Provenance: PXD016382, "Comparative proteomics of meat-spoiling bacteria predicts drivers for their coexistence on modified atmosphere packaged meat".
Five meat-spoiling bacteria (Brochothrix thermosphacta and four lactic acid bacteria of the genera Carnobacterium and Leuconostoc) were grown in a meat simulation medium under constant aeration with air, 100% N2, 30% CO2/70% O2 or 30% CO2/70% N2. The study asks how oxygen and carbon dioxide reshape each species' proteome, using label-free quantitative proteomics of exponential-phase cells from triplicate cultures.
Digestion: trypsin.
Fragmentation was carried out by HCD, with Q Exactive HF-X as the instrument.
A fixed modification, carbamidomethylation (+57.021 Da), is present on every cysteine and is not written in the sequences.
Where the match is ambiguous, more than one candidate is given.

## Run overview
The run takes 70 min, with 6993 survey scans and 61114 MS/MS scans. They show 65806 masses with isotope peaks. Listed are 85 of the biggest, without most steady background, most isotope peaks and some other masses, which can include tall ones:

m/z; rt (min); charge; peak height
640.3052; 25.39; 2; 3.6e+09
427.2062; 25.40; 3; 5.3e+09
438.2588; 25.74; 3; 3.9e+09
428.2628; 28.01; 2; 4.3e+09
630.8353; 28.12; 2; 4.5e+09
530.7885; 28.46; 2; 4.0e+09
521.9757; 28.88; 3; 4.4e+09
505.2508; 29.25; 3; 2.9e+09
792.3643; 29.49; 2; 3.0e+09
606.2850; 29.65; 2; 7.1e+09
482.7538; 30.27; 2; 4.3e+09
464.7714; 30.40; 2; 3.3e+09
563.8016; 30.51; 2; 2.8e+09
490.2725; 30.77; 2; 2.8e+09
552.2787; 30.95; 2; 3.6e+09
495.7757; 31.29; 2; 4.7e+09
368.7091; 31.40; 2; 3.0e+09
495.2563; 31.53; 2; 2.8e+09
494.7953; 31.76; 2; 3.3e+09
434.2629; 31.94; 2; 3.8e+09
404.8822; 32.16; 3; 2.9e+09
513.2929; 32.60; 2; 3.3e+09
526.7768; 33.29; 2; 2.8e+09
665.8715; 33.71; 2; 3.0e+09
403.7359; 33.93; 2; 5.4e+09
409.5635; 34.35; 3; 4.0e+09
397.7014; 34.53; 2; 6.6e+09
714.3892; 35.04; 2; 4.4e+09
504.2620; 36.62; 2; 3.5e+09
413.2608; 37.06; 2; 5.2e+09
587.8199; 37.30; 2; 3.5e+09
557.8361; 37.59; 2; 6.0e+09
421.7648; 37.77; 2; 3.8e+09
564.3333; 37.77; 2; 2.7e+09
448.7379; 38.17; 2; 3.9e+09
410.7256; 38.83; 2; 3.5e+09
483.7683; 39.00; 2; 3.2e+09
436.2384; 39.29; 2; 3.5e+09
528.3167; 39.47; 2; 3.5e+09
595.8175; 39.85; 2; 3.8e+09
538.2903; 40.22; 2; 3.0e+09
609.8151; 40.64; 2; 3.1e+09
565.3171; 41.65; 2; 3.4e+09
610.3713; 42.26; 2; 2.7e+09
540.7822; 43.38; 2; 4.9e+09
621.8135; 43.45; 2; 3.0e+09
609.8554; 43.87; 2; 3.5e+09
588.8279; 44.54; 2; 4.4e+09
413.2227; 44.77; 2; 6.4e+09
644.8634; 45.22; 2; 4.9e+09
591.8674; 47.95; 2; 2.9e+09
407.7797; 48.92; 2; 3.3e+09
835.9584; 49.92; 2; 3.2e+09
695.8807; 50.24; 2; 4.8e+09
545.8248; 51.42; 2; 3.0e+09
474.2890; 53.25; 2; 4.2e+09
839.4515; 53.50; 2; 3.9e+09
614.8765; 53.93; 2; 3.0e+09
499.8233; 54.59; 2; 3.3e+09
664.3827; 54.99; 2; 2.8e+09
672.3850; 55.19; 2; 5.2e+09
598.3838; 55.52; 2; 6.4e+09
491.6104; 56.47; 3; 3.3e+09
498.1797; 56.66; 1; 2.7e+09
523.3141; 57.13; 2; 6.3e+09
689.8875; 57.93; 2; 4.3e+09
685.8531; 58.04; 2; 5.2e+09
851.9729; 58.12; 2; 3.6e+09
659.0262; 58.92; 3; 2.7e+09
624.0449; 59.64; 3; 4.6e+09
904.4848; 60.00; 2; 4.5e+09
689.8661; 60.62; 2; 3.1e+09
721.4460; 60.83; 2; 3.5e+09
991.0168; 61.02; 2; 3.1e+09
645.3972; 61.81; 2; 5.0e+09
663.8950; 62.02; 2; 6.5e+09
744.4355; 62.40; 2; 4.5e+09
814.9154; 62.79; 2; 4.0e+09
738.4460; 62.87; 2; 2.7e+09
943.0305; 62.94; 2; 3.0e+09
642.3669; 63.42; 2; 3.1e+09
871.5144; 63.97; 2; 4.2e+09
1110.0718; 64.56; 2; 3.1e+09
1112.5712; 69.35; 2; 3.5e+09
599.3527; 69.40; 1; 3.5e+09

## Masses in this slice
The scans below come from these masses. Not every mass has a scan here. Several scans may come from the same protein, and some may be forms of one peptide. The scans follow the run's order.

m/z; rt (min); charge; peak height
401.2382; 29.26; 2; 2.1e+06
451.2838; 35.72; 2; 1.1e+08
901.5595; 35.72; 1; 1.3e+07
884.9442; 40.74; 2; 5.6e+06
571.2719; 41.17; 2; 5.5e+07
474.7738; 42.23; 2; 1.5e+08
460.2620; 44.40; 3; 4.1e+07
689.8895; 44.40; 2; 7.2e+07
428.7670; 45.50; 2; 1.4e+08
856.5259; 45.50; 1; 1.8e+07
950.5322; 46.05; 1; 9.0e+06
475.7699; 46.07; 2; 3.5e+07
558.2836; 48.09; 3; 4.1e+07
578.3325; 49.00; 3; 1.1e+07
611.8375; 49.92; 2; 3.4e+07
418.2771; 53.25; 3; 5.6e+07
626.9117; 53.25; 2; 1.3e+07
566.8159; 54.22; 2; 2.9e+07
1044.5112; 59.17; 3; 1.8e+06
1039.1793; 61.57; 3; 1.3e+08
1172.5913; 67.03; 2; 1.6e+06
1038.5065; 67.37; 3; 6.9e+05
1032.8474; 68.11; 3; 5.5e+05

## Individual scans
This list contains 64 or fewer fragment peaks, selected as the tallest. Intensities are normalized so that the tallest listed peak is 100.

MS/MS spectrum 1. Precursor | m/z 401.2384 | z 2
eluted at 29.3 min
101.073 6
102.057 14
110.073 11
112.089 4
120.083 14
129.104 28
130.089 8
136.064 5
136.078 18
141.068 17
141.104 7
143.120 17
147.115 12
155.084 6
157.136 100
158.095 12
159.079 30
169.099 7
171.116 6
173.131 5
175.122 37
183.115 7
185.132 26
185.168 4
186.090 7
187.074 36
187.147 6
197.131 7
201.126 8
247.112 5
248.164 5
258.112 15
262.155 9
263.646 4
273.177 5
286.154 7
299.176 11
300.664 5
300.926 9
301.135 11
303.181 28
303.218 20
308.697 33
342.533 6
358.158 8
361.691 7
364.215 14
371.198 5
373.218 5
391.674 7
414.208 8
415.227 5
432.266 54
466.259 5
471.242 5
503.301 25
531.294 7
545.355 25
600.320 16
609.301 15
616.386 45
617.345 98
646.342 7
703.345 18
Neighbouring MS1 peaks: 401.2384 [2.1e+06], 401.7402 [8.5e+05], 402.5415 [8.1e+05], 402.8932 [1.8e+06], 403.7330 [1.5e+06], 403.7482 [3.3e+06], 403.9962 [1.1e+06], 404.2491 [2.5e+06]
Best hit: AINAGISR
Confidence: 85%
What each peak is:
112.089 → R-NH3 immonium
157.136 → a2
158.095 → y1-NH3
175.122 → y1
185.132 → b2
262.155 → y2
299.176 → b3
300.664 → y6-NH3++
432.266 → y4
503.301 → y5
600.320 → y6-NH3
617.345 → y6

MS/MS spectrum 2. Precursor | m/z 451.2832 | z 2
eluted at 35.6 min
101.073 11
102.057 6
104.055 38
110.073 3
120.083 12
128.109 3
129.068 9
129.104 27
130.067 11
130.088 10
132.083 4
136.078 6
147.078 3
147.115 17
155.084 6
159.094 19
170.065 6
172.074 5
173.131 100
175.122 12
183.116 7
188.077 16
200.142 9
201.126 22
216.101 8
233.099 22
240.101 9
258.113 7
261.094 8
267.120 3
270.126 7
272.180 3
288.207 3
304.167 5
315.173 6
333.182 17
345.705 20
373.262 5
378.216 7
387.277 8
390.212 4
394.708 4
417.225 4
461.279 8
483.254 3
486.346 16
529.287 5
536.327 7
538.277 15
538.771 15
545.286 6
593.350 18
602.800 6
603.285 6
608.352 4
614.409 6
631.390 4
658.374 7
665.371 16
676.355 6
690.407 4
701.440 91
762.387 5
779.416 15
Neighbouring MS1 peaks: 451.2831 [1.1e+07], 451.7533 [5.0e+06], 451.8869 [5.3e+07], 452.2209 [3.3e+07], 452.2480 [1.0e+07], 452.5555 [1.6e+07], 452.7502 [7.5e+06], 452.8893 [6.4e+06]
Best hit: TVSQVVLR
Confidence: 99%
What each peak is:
101.073 → Q immonium
173.131 → a2
175.122 → y1
183.116 → b2-H2O
201.126 → b2
288.207 → y2
315.173 → internal-VSQ
387.277 → y3
486.346 → y4
614.409 → y5
701.440 → y6
Likely co-fragmented peptide: MEQWNGFKGEK [z=3] - y1 147.115, b2 261.094, y3 333.182, y4 461.279, y5 608.352, y6 665.371, y7 779.416

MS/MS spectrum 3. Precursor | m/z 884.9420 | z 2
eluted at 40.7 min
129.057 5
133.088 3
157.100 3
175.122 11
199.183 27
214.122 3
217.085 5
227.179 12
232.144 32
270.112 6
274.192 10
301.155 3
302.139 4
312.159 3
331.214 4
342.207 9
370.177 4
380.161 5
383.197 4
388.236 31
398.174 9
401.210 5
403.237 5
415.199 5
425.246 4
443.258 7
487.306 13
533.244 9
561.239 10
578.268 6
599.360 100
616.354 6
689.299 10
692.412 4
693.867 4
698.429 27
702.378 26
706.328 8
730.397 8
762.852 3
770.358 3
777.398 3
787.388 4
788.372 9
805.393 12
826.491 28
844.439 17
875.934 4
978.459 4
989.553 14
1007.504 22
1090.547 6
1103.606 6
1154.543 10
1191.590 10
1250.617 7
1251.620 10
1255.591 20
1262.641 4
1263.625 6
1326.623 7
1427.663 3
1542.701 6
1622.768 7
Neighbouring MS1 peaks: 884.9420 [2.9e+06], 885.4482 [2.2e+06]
Best hit: LIDTATM(+15.99)YNNEVGVGR
Confidence: 99%
What each peak is:
175.122 → y1
199.183 → a2
214.122 → internal-GVG
227.179 → b2
232.144 → y2
331.214 → y3
342.207 → b3
388.236 → y4
401.210 → internal-IDTA
425.246 → b4-H2O
443.258 → b4
487.306 → y5
616.354 → y6
730.397 → y7
762.852 → y14-H2O++
844.439 → y8
875.934 → precursor-H2O++
1007.504 → y9
1090.547 → y10-CH4SO
1154.543 → y10
1191.590 → y11-CH4SO
1255.591 → y11
1326.623 → y12
1542.701 → y14

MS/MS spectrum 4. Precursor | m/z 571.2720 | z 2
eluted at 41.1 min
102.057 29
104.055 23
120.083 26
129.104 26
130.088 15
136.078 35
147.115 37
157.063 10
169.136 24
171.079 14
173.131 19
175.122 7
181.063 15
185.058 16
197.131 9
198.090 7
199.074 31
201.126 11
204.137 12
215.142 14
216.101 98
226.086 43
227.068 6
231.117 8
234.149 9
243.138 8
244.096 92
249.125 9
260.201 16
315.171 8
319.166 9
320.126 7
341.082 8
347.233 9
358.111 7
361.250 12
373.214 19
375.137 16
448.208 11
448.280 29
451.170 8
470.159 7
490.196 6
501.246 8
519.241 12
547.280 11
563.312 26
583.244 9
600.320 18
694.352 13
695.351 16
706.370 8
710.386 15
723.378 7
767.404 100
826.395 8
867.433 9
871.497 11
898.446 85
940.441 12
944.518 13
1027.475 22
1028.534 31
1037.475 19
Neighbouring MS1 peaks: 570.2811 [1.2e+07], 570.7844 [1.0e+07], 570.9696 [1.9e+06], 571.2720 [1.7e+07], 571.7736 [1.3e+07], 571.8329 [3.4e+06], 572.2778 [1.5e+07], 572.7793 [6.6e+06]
Best hit: NEMGFDSTLK
Confidence: 99%
What each peak is:
102.057 → E immonium
104.055 → M immonium
120.083 → F immonium
129.104 → y1-H2O
130.088 → y1-NH3
147.115 → y1
197.131 → internal-TL-H2O
215.142 → internal-TL
216.101 → a2
226.086 → b2-H2O
227.068 → b2-NH3
244.096 → b2
260.201 → y2
320.126 → internal-GFD
358.111 → b3-NH3
361.250 → y3
375.137 → b3
448.280 → y4
451.170 → internal-MGFD
563.312 → y5
710.386 → y6
767.404 → y7
898.446 → y8
Likely co-fragmented peptide: ISNMFVEDGK [z=2] - b2 201.126, y2 204.137, b3 315.171, y3 319.166, y4 448.208, y5 547.280, y6 694.352

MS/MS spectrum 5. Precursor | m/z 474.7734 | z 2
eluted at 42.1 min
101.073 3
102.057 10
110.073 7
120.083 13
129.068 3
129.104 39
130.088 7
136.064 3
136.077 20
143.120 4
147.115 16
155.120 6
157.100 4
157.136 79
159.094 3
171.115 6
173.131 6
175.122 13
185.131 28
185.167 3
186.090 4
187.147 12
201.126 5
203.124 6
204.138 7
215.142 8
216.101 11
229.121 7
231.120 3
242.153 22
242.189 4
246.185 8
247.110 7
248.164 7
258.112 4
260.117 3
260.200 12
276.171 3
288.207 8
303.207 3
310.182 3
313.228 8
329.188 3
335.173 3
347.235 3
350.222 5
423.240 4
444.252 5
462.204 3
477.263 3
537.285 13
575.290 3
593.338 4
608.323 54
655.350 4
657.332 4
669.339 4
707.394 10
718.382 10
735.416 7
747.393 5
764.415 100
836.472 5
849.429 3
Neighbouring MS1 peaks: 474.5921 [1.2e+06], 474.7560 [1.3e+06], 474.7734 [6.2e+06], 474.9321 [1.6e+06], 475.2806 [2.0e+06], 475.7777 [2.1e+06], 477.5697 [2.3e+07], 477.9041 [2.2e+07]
Best hit: ALGVANFTR
Confidence: 99%
What each peak is:
120.083 → F immonium
129.104 → internal-GV-CO
143.120 → internal-LG-CO
157.100 → internal-GV
157.136 → a2
171.115 → internal-LG
175.122 → y1
185.131 → b2
186.090 → internal-AN
242.153 → b3
276.171 → y2
423.240 → y3
537.285 → y4
608.323 → y5
707.394 → y6
747.393 → y7-NH3
764.415 → y7

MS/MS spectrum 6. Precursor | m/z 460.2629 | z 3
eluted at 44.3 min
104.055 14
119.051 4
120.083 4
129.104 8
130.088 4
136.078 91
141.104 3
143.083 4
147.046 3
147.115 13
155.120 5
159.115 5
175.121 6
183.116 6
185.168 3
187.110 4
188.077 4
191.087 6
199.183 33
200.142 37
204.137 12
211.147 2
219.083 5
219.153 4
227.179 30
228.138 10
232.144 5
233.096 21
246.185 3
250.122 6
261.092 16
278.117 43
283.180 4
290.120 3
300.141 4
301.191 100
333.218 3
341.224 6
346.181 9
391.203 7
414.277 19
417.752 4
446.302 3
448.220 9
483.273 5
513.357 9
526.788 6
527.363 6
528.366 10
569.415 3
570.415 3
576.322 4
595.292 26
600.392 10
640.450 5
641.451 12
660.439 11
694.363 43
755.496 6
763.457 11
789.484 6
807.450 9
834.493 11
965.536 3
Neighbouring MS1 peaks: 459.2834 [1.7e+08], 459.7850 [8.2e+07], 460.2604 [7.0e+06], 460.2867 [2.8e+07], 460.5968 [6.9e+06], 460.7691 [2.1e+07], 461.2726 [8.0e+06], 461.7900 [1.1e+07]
Best hit: NIVSMAYSPLKR
Confidence: 99%
What each peak is:
104.055 → M immonium
136.078 → Y immonium
175.121 → y1
200.142 → a2
228.138 → b2
290.120 → internal-SMA
417.752 → y7++
483.273 → y8++
513.357 → y4
526.788 → y9++
576.322 → y10++
600.392 → y5
763.457 → y6
834.493 → y7
965.536 → y8
Likely co-fragmented peptide: YNIIIPGK [z=2] - y1 147.115, y2 204.137, b2 278.117, y3 301.191, b3 391.203, y4 414.277, y5 527.363, y6 640.450

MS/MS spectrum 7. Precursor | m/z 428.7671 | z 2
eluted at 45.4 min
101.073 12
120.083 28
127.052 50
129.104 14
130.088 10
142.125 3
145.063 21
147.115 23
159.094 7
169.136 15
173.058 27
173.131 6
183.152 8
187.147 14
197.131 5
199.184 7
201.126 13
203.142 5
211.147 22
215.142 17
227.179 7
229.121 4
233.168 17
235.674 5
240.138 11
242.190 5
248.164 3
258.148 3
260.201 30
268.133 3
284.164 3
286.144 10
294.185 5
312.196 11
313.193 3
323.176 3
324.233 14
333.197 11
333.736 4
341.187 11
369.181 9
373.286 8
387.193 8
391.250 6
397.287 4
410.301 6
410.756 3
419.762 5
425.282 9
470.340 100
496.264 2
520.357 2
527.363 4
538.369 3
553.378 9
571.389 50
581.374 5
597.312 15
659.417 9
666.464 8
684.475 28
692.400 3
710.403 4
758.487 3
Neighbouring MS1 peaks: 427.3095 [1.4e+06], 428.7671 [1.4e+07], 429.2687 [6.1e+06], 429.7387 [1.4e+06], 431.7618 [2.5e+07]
Best hit: GDLTPLLK
Confidence: 99%
What each peak is:
129.104 → y1-H2O
130.088 → y1-NH3
145.063 → a2
147.115 → y1
173.058 → b2
183.152 → internal-PL-CO
187.147 → internal-LT-CO
197.131 → internal-LT-H2O
199.184 → internal-LL-CO
201.126 → internal-DL-CO
211.147 → internal-PL
215.142 → internal-LT
227.179 → internal-LL
229.121 → internal-DL
235.674 → y4++
242.190 → y2-H2O
258.148 → a3
260.201 → y2
268.133 → b3-H2O
286.144 → b3
294.185 → internal-LTP-H2O
312.196 → internal-LTP
324.233 → internal-PLL
333.736 → y6-H2O++
369.181 → b4-H2O
373.286 → y3
387.193 → b4
391.250 → y7-H2O++
419.762 → precursor-H2O++
425.282 → internal-LTPL
470.340 → y4
553.378 → y5-H2O
571.389 → y5
666.464 → y6-H2O
684.475 → y6

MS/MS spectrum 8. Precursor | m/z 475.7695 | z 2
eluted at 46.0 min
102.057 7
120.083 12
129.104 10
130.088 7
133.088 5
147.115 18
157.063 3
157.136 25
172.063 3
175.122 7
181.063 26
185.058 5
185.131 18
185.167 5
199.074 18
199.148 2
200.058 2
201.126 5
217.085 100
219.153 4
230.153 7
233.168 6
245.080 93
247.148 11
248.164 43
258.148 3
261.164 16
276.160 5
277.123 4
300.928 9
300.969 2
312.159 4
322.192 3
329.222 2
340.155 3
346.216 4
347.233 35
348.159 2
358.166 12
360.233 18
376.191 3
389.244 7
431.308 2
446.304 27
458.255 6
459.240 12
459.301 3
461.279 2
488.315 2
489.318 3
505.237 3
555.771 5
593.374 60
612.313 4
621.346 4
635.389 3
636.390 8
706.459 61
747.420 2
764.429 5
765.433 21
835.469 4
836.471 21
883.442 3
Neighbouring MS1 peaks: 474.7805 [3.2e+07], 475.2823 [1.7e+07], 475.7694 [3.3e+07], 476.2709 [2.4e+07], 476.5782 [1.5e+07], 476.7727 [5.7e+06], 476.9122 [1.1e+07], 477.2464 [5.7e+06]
Best hit: DELFVVTK
Confidence: 99%
What each peak is:
102.057 → E immonium
120.083 → F immonium
129.104 → y1-H2O
130.088 → y1-NH3
147.115 → y1
199.148 → internal-VV
201.126 → internal-VT
217.085 → a2
219.153 → internal-FV-CO
230.153 → y2-H2O
233.168 → internal-LF-CO
245.080 → b2
247.148 → internal-FV
248.164 → y2
261.164 → internal-LF
329.222 → y3-H2O
340.155 → b3-H2O
346.216 → internal-FVV
347.233 → y3
358.166 → b3
360.233 → internal-LFV
446.304 → y4
459.301 → internal-LFVV
505.237 → b4
593.374 → y5
706.459 → y6
Likely co-fragmented peptide: LAEFVLEK [z=2] - b2 185.131, y2 276.160, y3 389.244, y4 488.315, y5 635.389, y6 764.429, y7 835.469

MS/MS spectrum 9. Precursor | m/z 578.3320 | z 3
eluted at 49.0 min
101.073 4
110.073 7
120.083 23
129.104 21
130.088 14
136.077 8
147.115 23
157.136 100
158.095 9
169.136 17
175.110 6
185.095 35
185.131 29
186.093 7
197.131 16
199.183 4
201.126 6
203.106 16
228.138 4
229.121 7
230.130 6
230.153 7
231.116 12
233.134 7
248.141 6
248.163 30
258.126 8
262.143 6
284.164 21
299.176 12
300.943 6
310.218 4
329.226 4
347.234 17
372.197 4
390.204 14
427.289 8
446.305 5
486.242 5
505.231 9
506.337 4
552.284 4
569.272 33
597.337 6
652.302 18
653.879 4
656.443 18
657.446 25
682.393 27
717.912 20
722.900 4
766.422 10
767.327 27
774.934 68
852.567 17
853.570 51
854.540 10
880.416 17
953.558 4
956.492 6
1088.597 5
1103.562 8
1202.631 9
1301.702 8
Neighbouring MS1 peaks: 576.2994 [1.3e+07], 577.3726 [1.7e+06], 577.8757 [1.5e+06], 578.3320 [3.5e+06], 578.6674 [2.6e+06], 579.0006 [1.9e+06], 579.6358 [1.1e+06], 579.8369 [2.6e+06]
Against scan 8, the neutral mass is about 782.45 Da heavier. Shared peaks include that scan's y1, y2, y3 and y4.
Best hit: AINAGISRDELFVVTK
Confidence: 99%
What each peak is:
120.083 → F immonium
129.104 → y1-H2O
130.088 → y1-NH3
147.115 → y1
157.136 → a2
185.131 → b2
201.126 → internal-IS
228.138 → internal-IN
230.153 → y2-H2O
248.163 → y2
299.176 → b3
329.226 → y3-H2O
347.234 → y3
446.305 → y4
597.337 → y10++
653.879 → y11++
682.393 → y12++
717.912 → y13++
774.934 → y14++

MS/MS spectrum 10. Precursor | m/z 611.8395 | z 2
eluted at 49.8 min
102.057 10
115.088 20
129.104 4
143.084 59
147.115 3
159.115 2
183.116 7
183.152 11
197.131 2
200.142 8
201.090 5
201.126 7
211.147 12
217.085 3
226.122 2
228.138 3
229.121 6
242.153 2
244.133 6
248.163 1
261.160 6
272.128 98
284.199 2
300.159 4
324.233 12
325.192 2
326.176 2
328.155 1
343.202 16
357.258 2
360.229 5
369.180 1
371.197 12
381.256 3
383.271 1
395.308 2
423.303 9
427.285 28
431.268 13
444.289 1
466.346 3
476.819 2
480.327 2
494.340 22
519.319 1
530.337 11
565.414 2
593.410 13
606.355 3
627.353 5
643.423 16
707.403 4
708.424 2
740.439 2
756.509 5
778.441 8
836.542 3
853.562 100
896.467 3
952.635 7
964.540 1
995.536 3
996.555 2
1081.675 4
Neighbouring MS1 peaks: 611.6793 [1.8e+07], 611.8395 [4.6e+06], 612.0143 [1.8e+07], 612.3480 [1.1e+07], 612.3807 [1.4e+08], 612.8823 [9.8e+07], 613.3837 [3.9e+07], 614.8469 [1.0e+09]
Against scan 6, this peptide measures about 156.10 Da lighter. The peaks in common include that scan's b2. Moved by the same mass: that scan's y4 to 357.258 (y3 here), y5 to 444.289 (y4 here).
Best hit: NIVSMAYSPLK
Confidence: 90%
What each peak is:
129.104 → y1-H2O
147.115 → y1
200.142 → a2
228.138 → b2
357.258 → y3
444.289 → y4
896.467 → y8
995.536 → y9
Likely co-fragmented peptide: ANKAELIESVATSTGLTK [z=3] - y2 248.163, y5 519.319, y6 606.355, b6 627.353, y7 707.403, b7 740.439, y8 778.441, y10 964.540

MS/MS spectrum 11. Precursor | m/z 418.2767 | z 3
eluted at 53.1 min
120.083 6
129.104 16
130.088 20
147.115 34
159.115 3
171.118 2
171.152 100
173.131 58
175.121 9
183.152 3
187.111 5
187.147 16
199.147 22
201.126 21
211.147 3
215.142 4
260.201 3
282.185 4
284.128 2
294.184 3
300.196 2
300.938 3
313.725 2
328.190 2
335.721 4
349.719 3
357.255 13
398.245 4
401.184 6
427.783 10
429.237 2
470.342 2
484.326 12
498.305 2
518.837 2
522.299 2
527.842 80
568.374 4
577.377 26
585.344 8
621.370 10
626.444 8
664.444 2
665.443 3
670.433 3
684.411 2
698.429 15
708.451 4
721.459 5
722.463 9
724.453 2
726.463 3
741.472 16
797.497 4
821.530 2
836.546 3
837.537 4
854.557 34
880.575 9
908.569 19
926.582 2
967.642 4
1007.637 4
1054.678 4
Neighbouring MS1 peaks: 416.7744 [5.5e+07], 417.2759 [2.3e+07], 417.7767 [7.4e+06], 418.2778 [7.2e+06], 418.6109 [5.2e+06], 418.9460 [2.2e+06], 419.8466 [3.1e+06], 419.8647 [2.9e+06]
Best hit: VVSLLDRLPLK
Confidence: 99%
What each peak is:
129.104 → y1-H2O
130.088 → y1-NH3
147.115 → y1
159.115 → internal-VS-CO
171.152 → a2
173.131 → internal-SL-CO
183.152 → internal-LP-CO
187.111 → internal-VS
199.147 → b2
201.126 → internal-SL
211.147 → internal-LP
260.201 → y2
282.185 → internal-VSL-H2O
300.196 → internal-VSL
313.725 → y5++
357.255 → y3
427.783 → y7++
429.237 → internal-SLLD
470.342 → y4
484.326 → y8++
518.837 → y9-H2O++
527.842 → y9++
568.374 → y10-H2O++
577.377 → y10++
626.444 → y5
741.472 → y6
836.546 → y7-H2O
837.537 → y7-NH3
854.557 → y7
967.642 → y8
1054.678 → y9

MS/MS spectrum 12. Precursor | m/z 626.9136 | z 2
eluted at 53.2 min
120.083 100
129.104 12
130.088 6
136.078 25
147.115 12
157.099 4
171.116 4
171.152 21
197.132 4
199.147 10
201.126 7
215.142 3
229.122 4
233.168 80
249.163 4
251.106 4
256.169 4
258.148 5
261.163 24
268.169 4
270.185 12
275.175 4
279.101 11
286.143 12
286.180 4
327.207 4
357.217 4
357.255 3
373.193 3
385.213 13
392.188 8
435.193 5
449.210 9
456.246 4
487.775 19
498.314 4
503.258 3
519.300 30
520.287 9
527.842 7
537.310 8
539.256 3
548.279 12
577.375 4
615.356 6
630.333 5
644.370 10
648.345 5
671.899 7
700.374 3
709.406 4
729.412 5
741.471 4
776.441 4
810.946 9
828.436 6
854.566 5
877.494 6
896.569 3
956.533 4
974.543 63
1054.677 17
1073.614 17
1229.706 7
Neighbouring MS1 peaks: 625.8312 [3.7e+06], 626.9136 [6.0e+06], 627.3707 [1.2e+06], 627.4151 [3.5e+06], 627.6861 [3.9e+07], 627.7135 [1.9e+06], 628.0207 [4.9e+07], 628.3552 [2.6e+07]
Same neutral mass as scan 11, in a different charge state and at about the same time. Recurring here: scan 11's b2, y1, y3, y6, y9, y9++ and y10++.
Best hit: VVSLLDRLPLK
Confidence: 90%
What each peak is:
129.104 → y1-H2O
130.088 → y1-NH3
147.115 → y1
171.152 → a2
199.147 → b2
268.169 → b3-H2O
286.180 → b3
357.255 → y3
527.842 → y9++
577.375 → y10++
741.471 → y6
896.569 → b8
1054.677 → y9
Likely co-fragmented peptide: FLYDLGVVPTKEPFQK [z=3] - b2 261.163, y2 275.175, y4 519.300, b4 539.256, y5 648.345, y6 776.441, y7 877.494, y8 974.543, y9 1073.614, y11 1229.706

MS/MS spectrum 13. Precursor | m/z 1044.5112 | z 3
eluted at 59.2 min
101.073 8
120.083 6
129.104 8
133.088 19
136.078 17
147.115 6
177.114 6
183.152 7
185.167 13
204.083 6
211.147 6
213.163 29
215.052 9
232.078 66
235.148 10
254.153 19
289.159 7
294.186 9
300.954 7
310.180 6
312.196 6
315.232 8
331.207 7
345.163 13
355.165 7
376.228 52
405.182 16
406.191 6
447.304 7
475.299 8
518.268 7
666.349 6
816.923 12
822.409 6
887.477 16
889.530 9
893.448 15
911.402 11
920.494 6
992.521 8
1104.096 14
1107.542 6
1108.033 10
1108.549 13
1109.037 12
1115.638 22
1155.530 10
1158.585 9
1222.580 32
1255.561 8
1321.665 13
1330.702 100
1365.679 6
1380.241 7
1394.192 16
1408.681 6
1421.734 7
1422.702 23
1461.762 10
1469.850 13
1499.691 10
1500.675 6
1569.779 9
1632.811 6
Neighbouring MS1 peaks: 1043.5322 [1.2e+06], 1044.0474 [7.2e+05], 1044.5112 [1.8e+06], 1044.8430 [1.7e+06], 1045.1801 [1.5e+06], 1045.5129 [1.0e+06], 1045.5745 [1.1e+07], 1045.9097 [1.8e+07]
Best hit: ACIPEESIHSMPFPITVN(+0.98)DVASAIM(+15.99)AADK
Confidence: 90%
What each peak is:
120.083 → F immonium
129.104 → y1-H2O
147.115 → y1
204.083 → a2
232.078 → b2
294.186 → internal-PIT-H2O
312.196 → internal-PIT
345.163 → b3
816.923 → y16++
822.409 → y8
893.448 → y9
992.521 → y10
1107.542 → y11
1108.033 → y21-NH3++
1158.585 → y12-CH4SO
1222.580 → y12
1255.561 → b11
1321.665 → y13
1394.192 → y26++
1422.702 → y14
1499.691 → b13
1632.811 → y16

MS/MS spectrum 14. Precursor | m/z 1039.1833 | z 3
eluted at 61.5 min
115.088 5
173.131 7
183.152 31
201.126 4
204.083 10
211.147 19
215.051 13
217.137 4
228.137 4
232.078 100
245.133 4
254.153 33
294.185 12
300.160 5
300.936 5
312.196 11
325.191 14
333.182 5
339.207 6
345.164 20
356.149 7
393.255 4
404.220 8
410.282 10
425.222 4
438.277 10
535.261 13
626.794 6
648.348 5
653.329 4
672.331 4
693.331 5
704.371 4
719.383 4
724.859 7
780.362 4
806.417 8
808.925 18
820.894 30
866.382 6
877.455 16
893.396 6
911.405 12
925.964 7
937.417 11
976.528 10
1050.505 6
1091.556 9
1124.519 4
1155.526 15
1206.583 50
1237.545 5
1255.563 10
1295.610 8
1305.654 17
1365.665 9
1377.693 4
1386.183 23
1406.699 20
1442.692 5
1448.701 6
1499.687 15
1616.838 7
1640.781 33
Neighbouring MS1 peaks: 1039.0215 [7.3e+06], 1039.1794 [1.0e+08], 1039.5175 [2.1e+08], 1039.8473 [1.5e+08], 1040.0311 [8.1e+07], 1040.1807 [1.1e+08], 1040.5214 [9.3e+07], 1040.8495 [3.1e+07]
Relative to scan 13, the neutral mass is about 15.98 Da lighter. The peaks in common include that scan's b2, b3, b11 and b13. Shifted by that mass: scan 13's y8 to 806.417, y9 to 877.455, y10 to 976.528, y11 to 1091.556, y12 to 1206.583.
Best hit: ACIPEESIHSMPFPITVN(+0.98)DVASAIMAADK
Confidence: 99%
What each peak is:
173.131 → internal-SI-CO
183.152 → internal-IP-CO
201.126 → internal-SI
204.083 → a2
211.147 → internal-IP
217.137 → internal-PF-CO
232.078 → b2
245.133 → internal-PF
294.185 → internal-PIT-H2O
312.196 → internal-PIT
333.182 → y3
345.164 → b3
356.149 → internal-PEE
404.220 → y4
425.222 → internal-SIHS
535.261 → y5
648.348 → y6
653.329 → y13++
693.331 → internal-PEESIH
719.383 → y7
806.417 → y8
808.925 → y16++
877.455 → y9
976.528 → y10
1091.556 → y11
1124.519 → b10
1206.583 → y12
1237.545 → b11-H2O
1255.563 → b11
1305.654 → y13
1386.183 → y26++
1406.699 → y14
1499.687 → b13
1616.838 → y16

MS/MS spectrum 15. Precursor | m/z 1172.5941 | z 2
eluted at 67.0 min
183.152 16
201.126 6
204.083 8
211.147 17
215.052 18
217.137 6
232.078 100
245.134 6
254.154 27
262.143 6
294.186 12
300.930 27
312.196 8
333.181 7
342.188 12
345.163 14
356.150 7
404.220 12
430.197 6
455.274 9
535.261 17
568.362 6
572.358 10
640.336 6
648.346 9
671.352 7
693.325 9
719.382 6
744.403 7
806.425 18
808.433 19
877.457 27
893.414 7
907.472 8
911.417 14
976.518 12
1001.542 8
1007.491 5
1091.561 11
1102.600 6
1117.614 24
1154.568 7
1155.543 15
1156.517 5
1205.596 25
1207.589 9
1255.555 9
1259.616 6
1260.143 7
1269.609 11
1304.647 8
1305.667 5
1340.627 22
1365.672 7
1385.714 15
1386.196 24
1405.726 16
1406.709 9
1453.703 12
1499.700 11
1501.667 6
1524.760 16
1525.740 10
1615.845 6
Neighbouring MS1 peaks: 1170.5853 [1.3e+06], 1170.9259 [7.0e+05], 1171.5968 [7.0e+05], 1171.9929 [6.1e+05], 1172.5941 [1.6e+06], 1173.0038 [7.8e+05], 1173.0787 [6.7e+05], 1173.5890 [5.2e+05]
Relative to scan 14, the neutral mass is about 771.35 Da lighter. Recurring here: that scan's y4, y5, y6, y7, y8, y9, y10 and y11.
Best hit: IHSM(+15.99)PFPITVNDVASAIMAADK
Confidence: 85%
What each peak is:
262.143 → y2
294.186 → internal-PIT-H2O
312.196 → internal-PIT
333.181 → y3
342.188 → internal-PFP
404.220 → y4
430.197 → internal-TVND
455.274 → internal-PFPI
535.261 → y5
640.336 → internal-PITVND
648.346 → y6
719.382 → y7
806.425 → y8
808.433 → y16++
877.457 → y9
976.518 → y10
1091.561 → y11
1205.596 → y12
1304.647 → y13
1405.726 → y14
1615.845 → y16

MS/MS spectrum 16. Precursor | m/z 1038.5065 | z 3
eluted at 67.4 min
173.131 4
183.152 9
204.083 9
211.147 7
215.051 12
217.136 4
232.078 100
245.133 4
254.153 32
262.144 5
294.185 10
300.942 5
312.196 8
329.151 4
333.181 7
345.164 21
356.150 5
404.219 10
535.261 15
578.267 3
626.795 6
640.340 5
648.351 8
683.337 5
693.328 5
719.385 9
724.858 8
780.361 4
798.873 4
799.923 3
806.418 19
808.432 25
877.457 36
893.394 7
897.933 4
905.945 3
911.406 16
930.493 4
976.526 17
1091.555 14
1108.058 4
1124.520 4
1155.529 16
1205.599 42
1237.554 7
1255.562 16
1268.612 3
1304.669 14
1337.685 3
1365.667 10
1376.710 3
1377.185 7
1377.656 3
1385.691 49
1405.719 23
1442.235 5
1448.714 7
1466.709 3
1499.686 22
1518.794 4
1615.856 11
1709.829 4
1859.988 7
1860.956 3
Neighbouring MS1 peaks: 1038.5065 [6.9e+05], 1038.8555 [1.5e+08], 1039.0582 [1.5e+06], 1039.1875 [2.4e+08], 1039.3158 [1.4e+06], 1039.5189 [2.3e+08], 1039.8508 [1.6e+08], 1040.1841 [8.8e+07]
Best hit: not identified

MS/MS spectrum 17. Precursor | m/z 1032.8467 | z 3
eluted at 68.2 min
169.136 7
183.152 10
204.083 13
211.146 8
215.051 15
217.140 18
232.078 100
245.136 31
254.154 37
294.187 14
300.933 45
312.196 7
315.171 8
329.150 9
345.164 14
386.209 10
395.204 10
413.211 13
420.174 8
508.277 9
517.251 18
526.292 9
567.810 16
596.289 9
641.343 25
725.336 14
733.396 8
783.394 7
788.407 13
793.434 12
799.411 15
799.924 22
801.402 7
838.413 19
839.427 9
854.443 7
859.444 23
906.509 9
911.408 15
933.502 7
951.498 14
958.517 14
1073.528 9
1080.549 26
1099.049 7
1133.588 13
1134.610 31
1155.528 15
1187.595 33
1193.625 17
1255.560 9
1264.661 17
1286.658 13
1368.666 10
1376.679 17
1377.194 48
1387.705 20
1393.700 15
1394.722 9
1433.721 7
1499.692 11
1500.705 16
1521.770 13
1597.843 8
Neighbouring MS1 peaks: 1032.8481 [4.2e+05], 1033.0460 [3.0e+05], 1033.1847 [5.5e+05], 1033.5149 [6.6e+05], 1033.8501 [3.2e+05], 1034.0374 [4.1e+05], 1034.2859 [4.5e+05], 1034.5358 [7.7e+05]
Relative to scan 14, the neutral mass is about 19.01 Da lighter. Shared peaks include that scan's b2, b3, b11 and b13. Moved by the same mass, divided by the ion's charge: scan 14's y12 to 1187.595, y13 to 1286.658, y14 to 1387.705, y16 to 1597.843, y26++ to 1376.679.
Best hit: ACIPEESIHSMPFPITVNDVASAIMAAD(-18.01)K
Confidence: 85%
What each peak is:
204.083 → a2
232.078 → b2
294.187 → internal-PIT-H2O
312.196 → internal-PIT
315.171 → y3
329.150 → internal-VND
345.164 → b3
386.209 → y4
517.251 → y5
788.407 → y8
859.444 → y9
958.517 → y10
1099.049 → y21++
1187.595 → y12
1255.560 → b11
1286.658 → y13
1376.679 → y26++
1387.705 → y14
1499.692 → b13
1500.705 → b13 isotope
1597.843 → y16

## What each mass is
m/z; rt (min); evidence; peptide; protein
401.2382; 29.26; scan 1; AINAGISR; Aldo/keto reductase (A0A2R7ZZE3)
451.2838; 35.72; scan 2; TVSQVVLR; Aldo/keto reductase (A0A2R7ZZE3)
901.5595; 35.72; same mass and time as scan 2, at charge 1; TVSQVVLR; Aldo/keto reductase (A0A2R7ZZE3)
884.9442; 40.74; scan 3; LIDTATM(+15.99)YNNEVGVGR; Aldo/keto reductase (A0A2R7ZZE3)
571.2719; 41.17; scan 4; NEMGFDSTLK; Aldo/keto reductase (A0A2R7ZZE3)
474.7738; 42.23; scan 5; ALGVANFTR; Aldo/keto reductase (A0A2R7ZZE3)
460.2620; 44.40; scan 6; NIVSMAYSPLKR; Aldo/keto reductase (A0A2R7ZZE3)
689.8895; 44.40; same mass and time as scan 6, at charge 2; NIVSMAYSPLKR; Aldo/keto reductase (A0A2R7ZZE3)
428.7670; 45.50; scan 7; GDLTPLLK; Aldo/keto reductase (A0A2R7ZZE3)
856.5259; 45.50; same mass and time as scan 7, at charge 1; GDLTPLLK; Aldo/keto reductase (A0A2R7ZZE3)
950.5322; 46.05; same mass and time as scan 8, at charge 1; DELFVVTK; Aldo/keto reductase (A0A2R7ZZE3)
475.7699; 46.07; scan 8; DELFVVTK; Aldo/keto reductase (A0A2R7ZZE3)
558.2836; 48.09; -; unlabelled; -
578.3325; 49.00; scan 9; AINAGISRDELFVVTK; Aldo/keto reductase (A0A2R7ZZE3)
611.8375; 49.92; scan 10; NIVSMAYSPLK; Aldo/keto reductase (A0A2R7ZZE3)
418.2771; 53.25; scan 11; VVSLLDRLPLK; Aldo/keto reductase (A0A2R7ZZE3)
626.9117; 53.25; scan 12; VVSLLDRLPLK; Aldo/keto reductase (A0A2R7ZZE3)
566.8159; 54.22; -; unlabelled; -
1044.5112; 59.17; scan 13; ACIPEESIHSMPFPITVN(+0.98)DVASAIM(+15.99)AADK; gldA
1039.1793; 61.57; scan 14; ACIPEESIHSMPFPITVN(+0.98)DVASAIMAADK; gldA
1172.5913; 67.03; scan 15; IHSM(+15.99)PFPITVNDVASAIMAADK; gldA
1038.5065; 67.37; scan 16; unlabelled; -
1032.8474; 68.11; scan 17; ACIPEESIHSMPFPITVNDVASAIMAAD(-18.01)K; gldA

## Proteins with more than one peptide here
- Scans 1, 2, 3, 4, 5, 6, 7, 8, 9, 10, 11 and 12: 11 peptides of Aldo/keto reductase (CKN69_01795, A0A2R7ZZE3). These scans cover residues 2-12, 46-61, 66-81, 85-94, 141-157, 187-198 and 217-224 of its 266 residues.
- Scans 13, 14, 15 and 17: 2 peptides of Glycerol dehydrogenase (gldA, A0A2R8A444). These scans cover residues 339-367 of its 376 residues.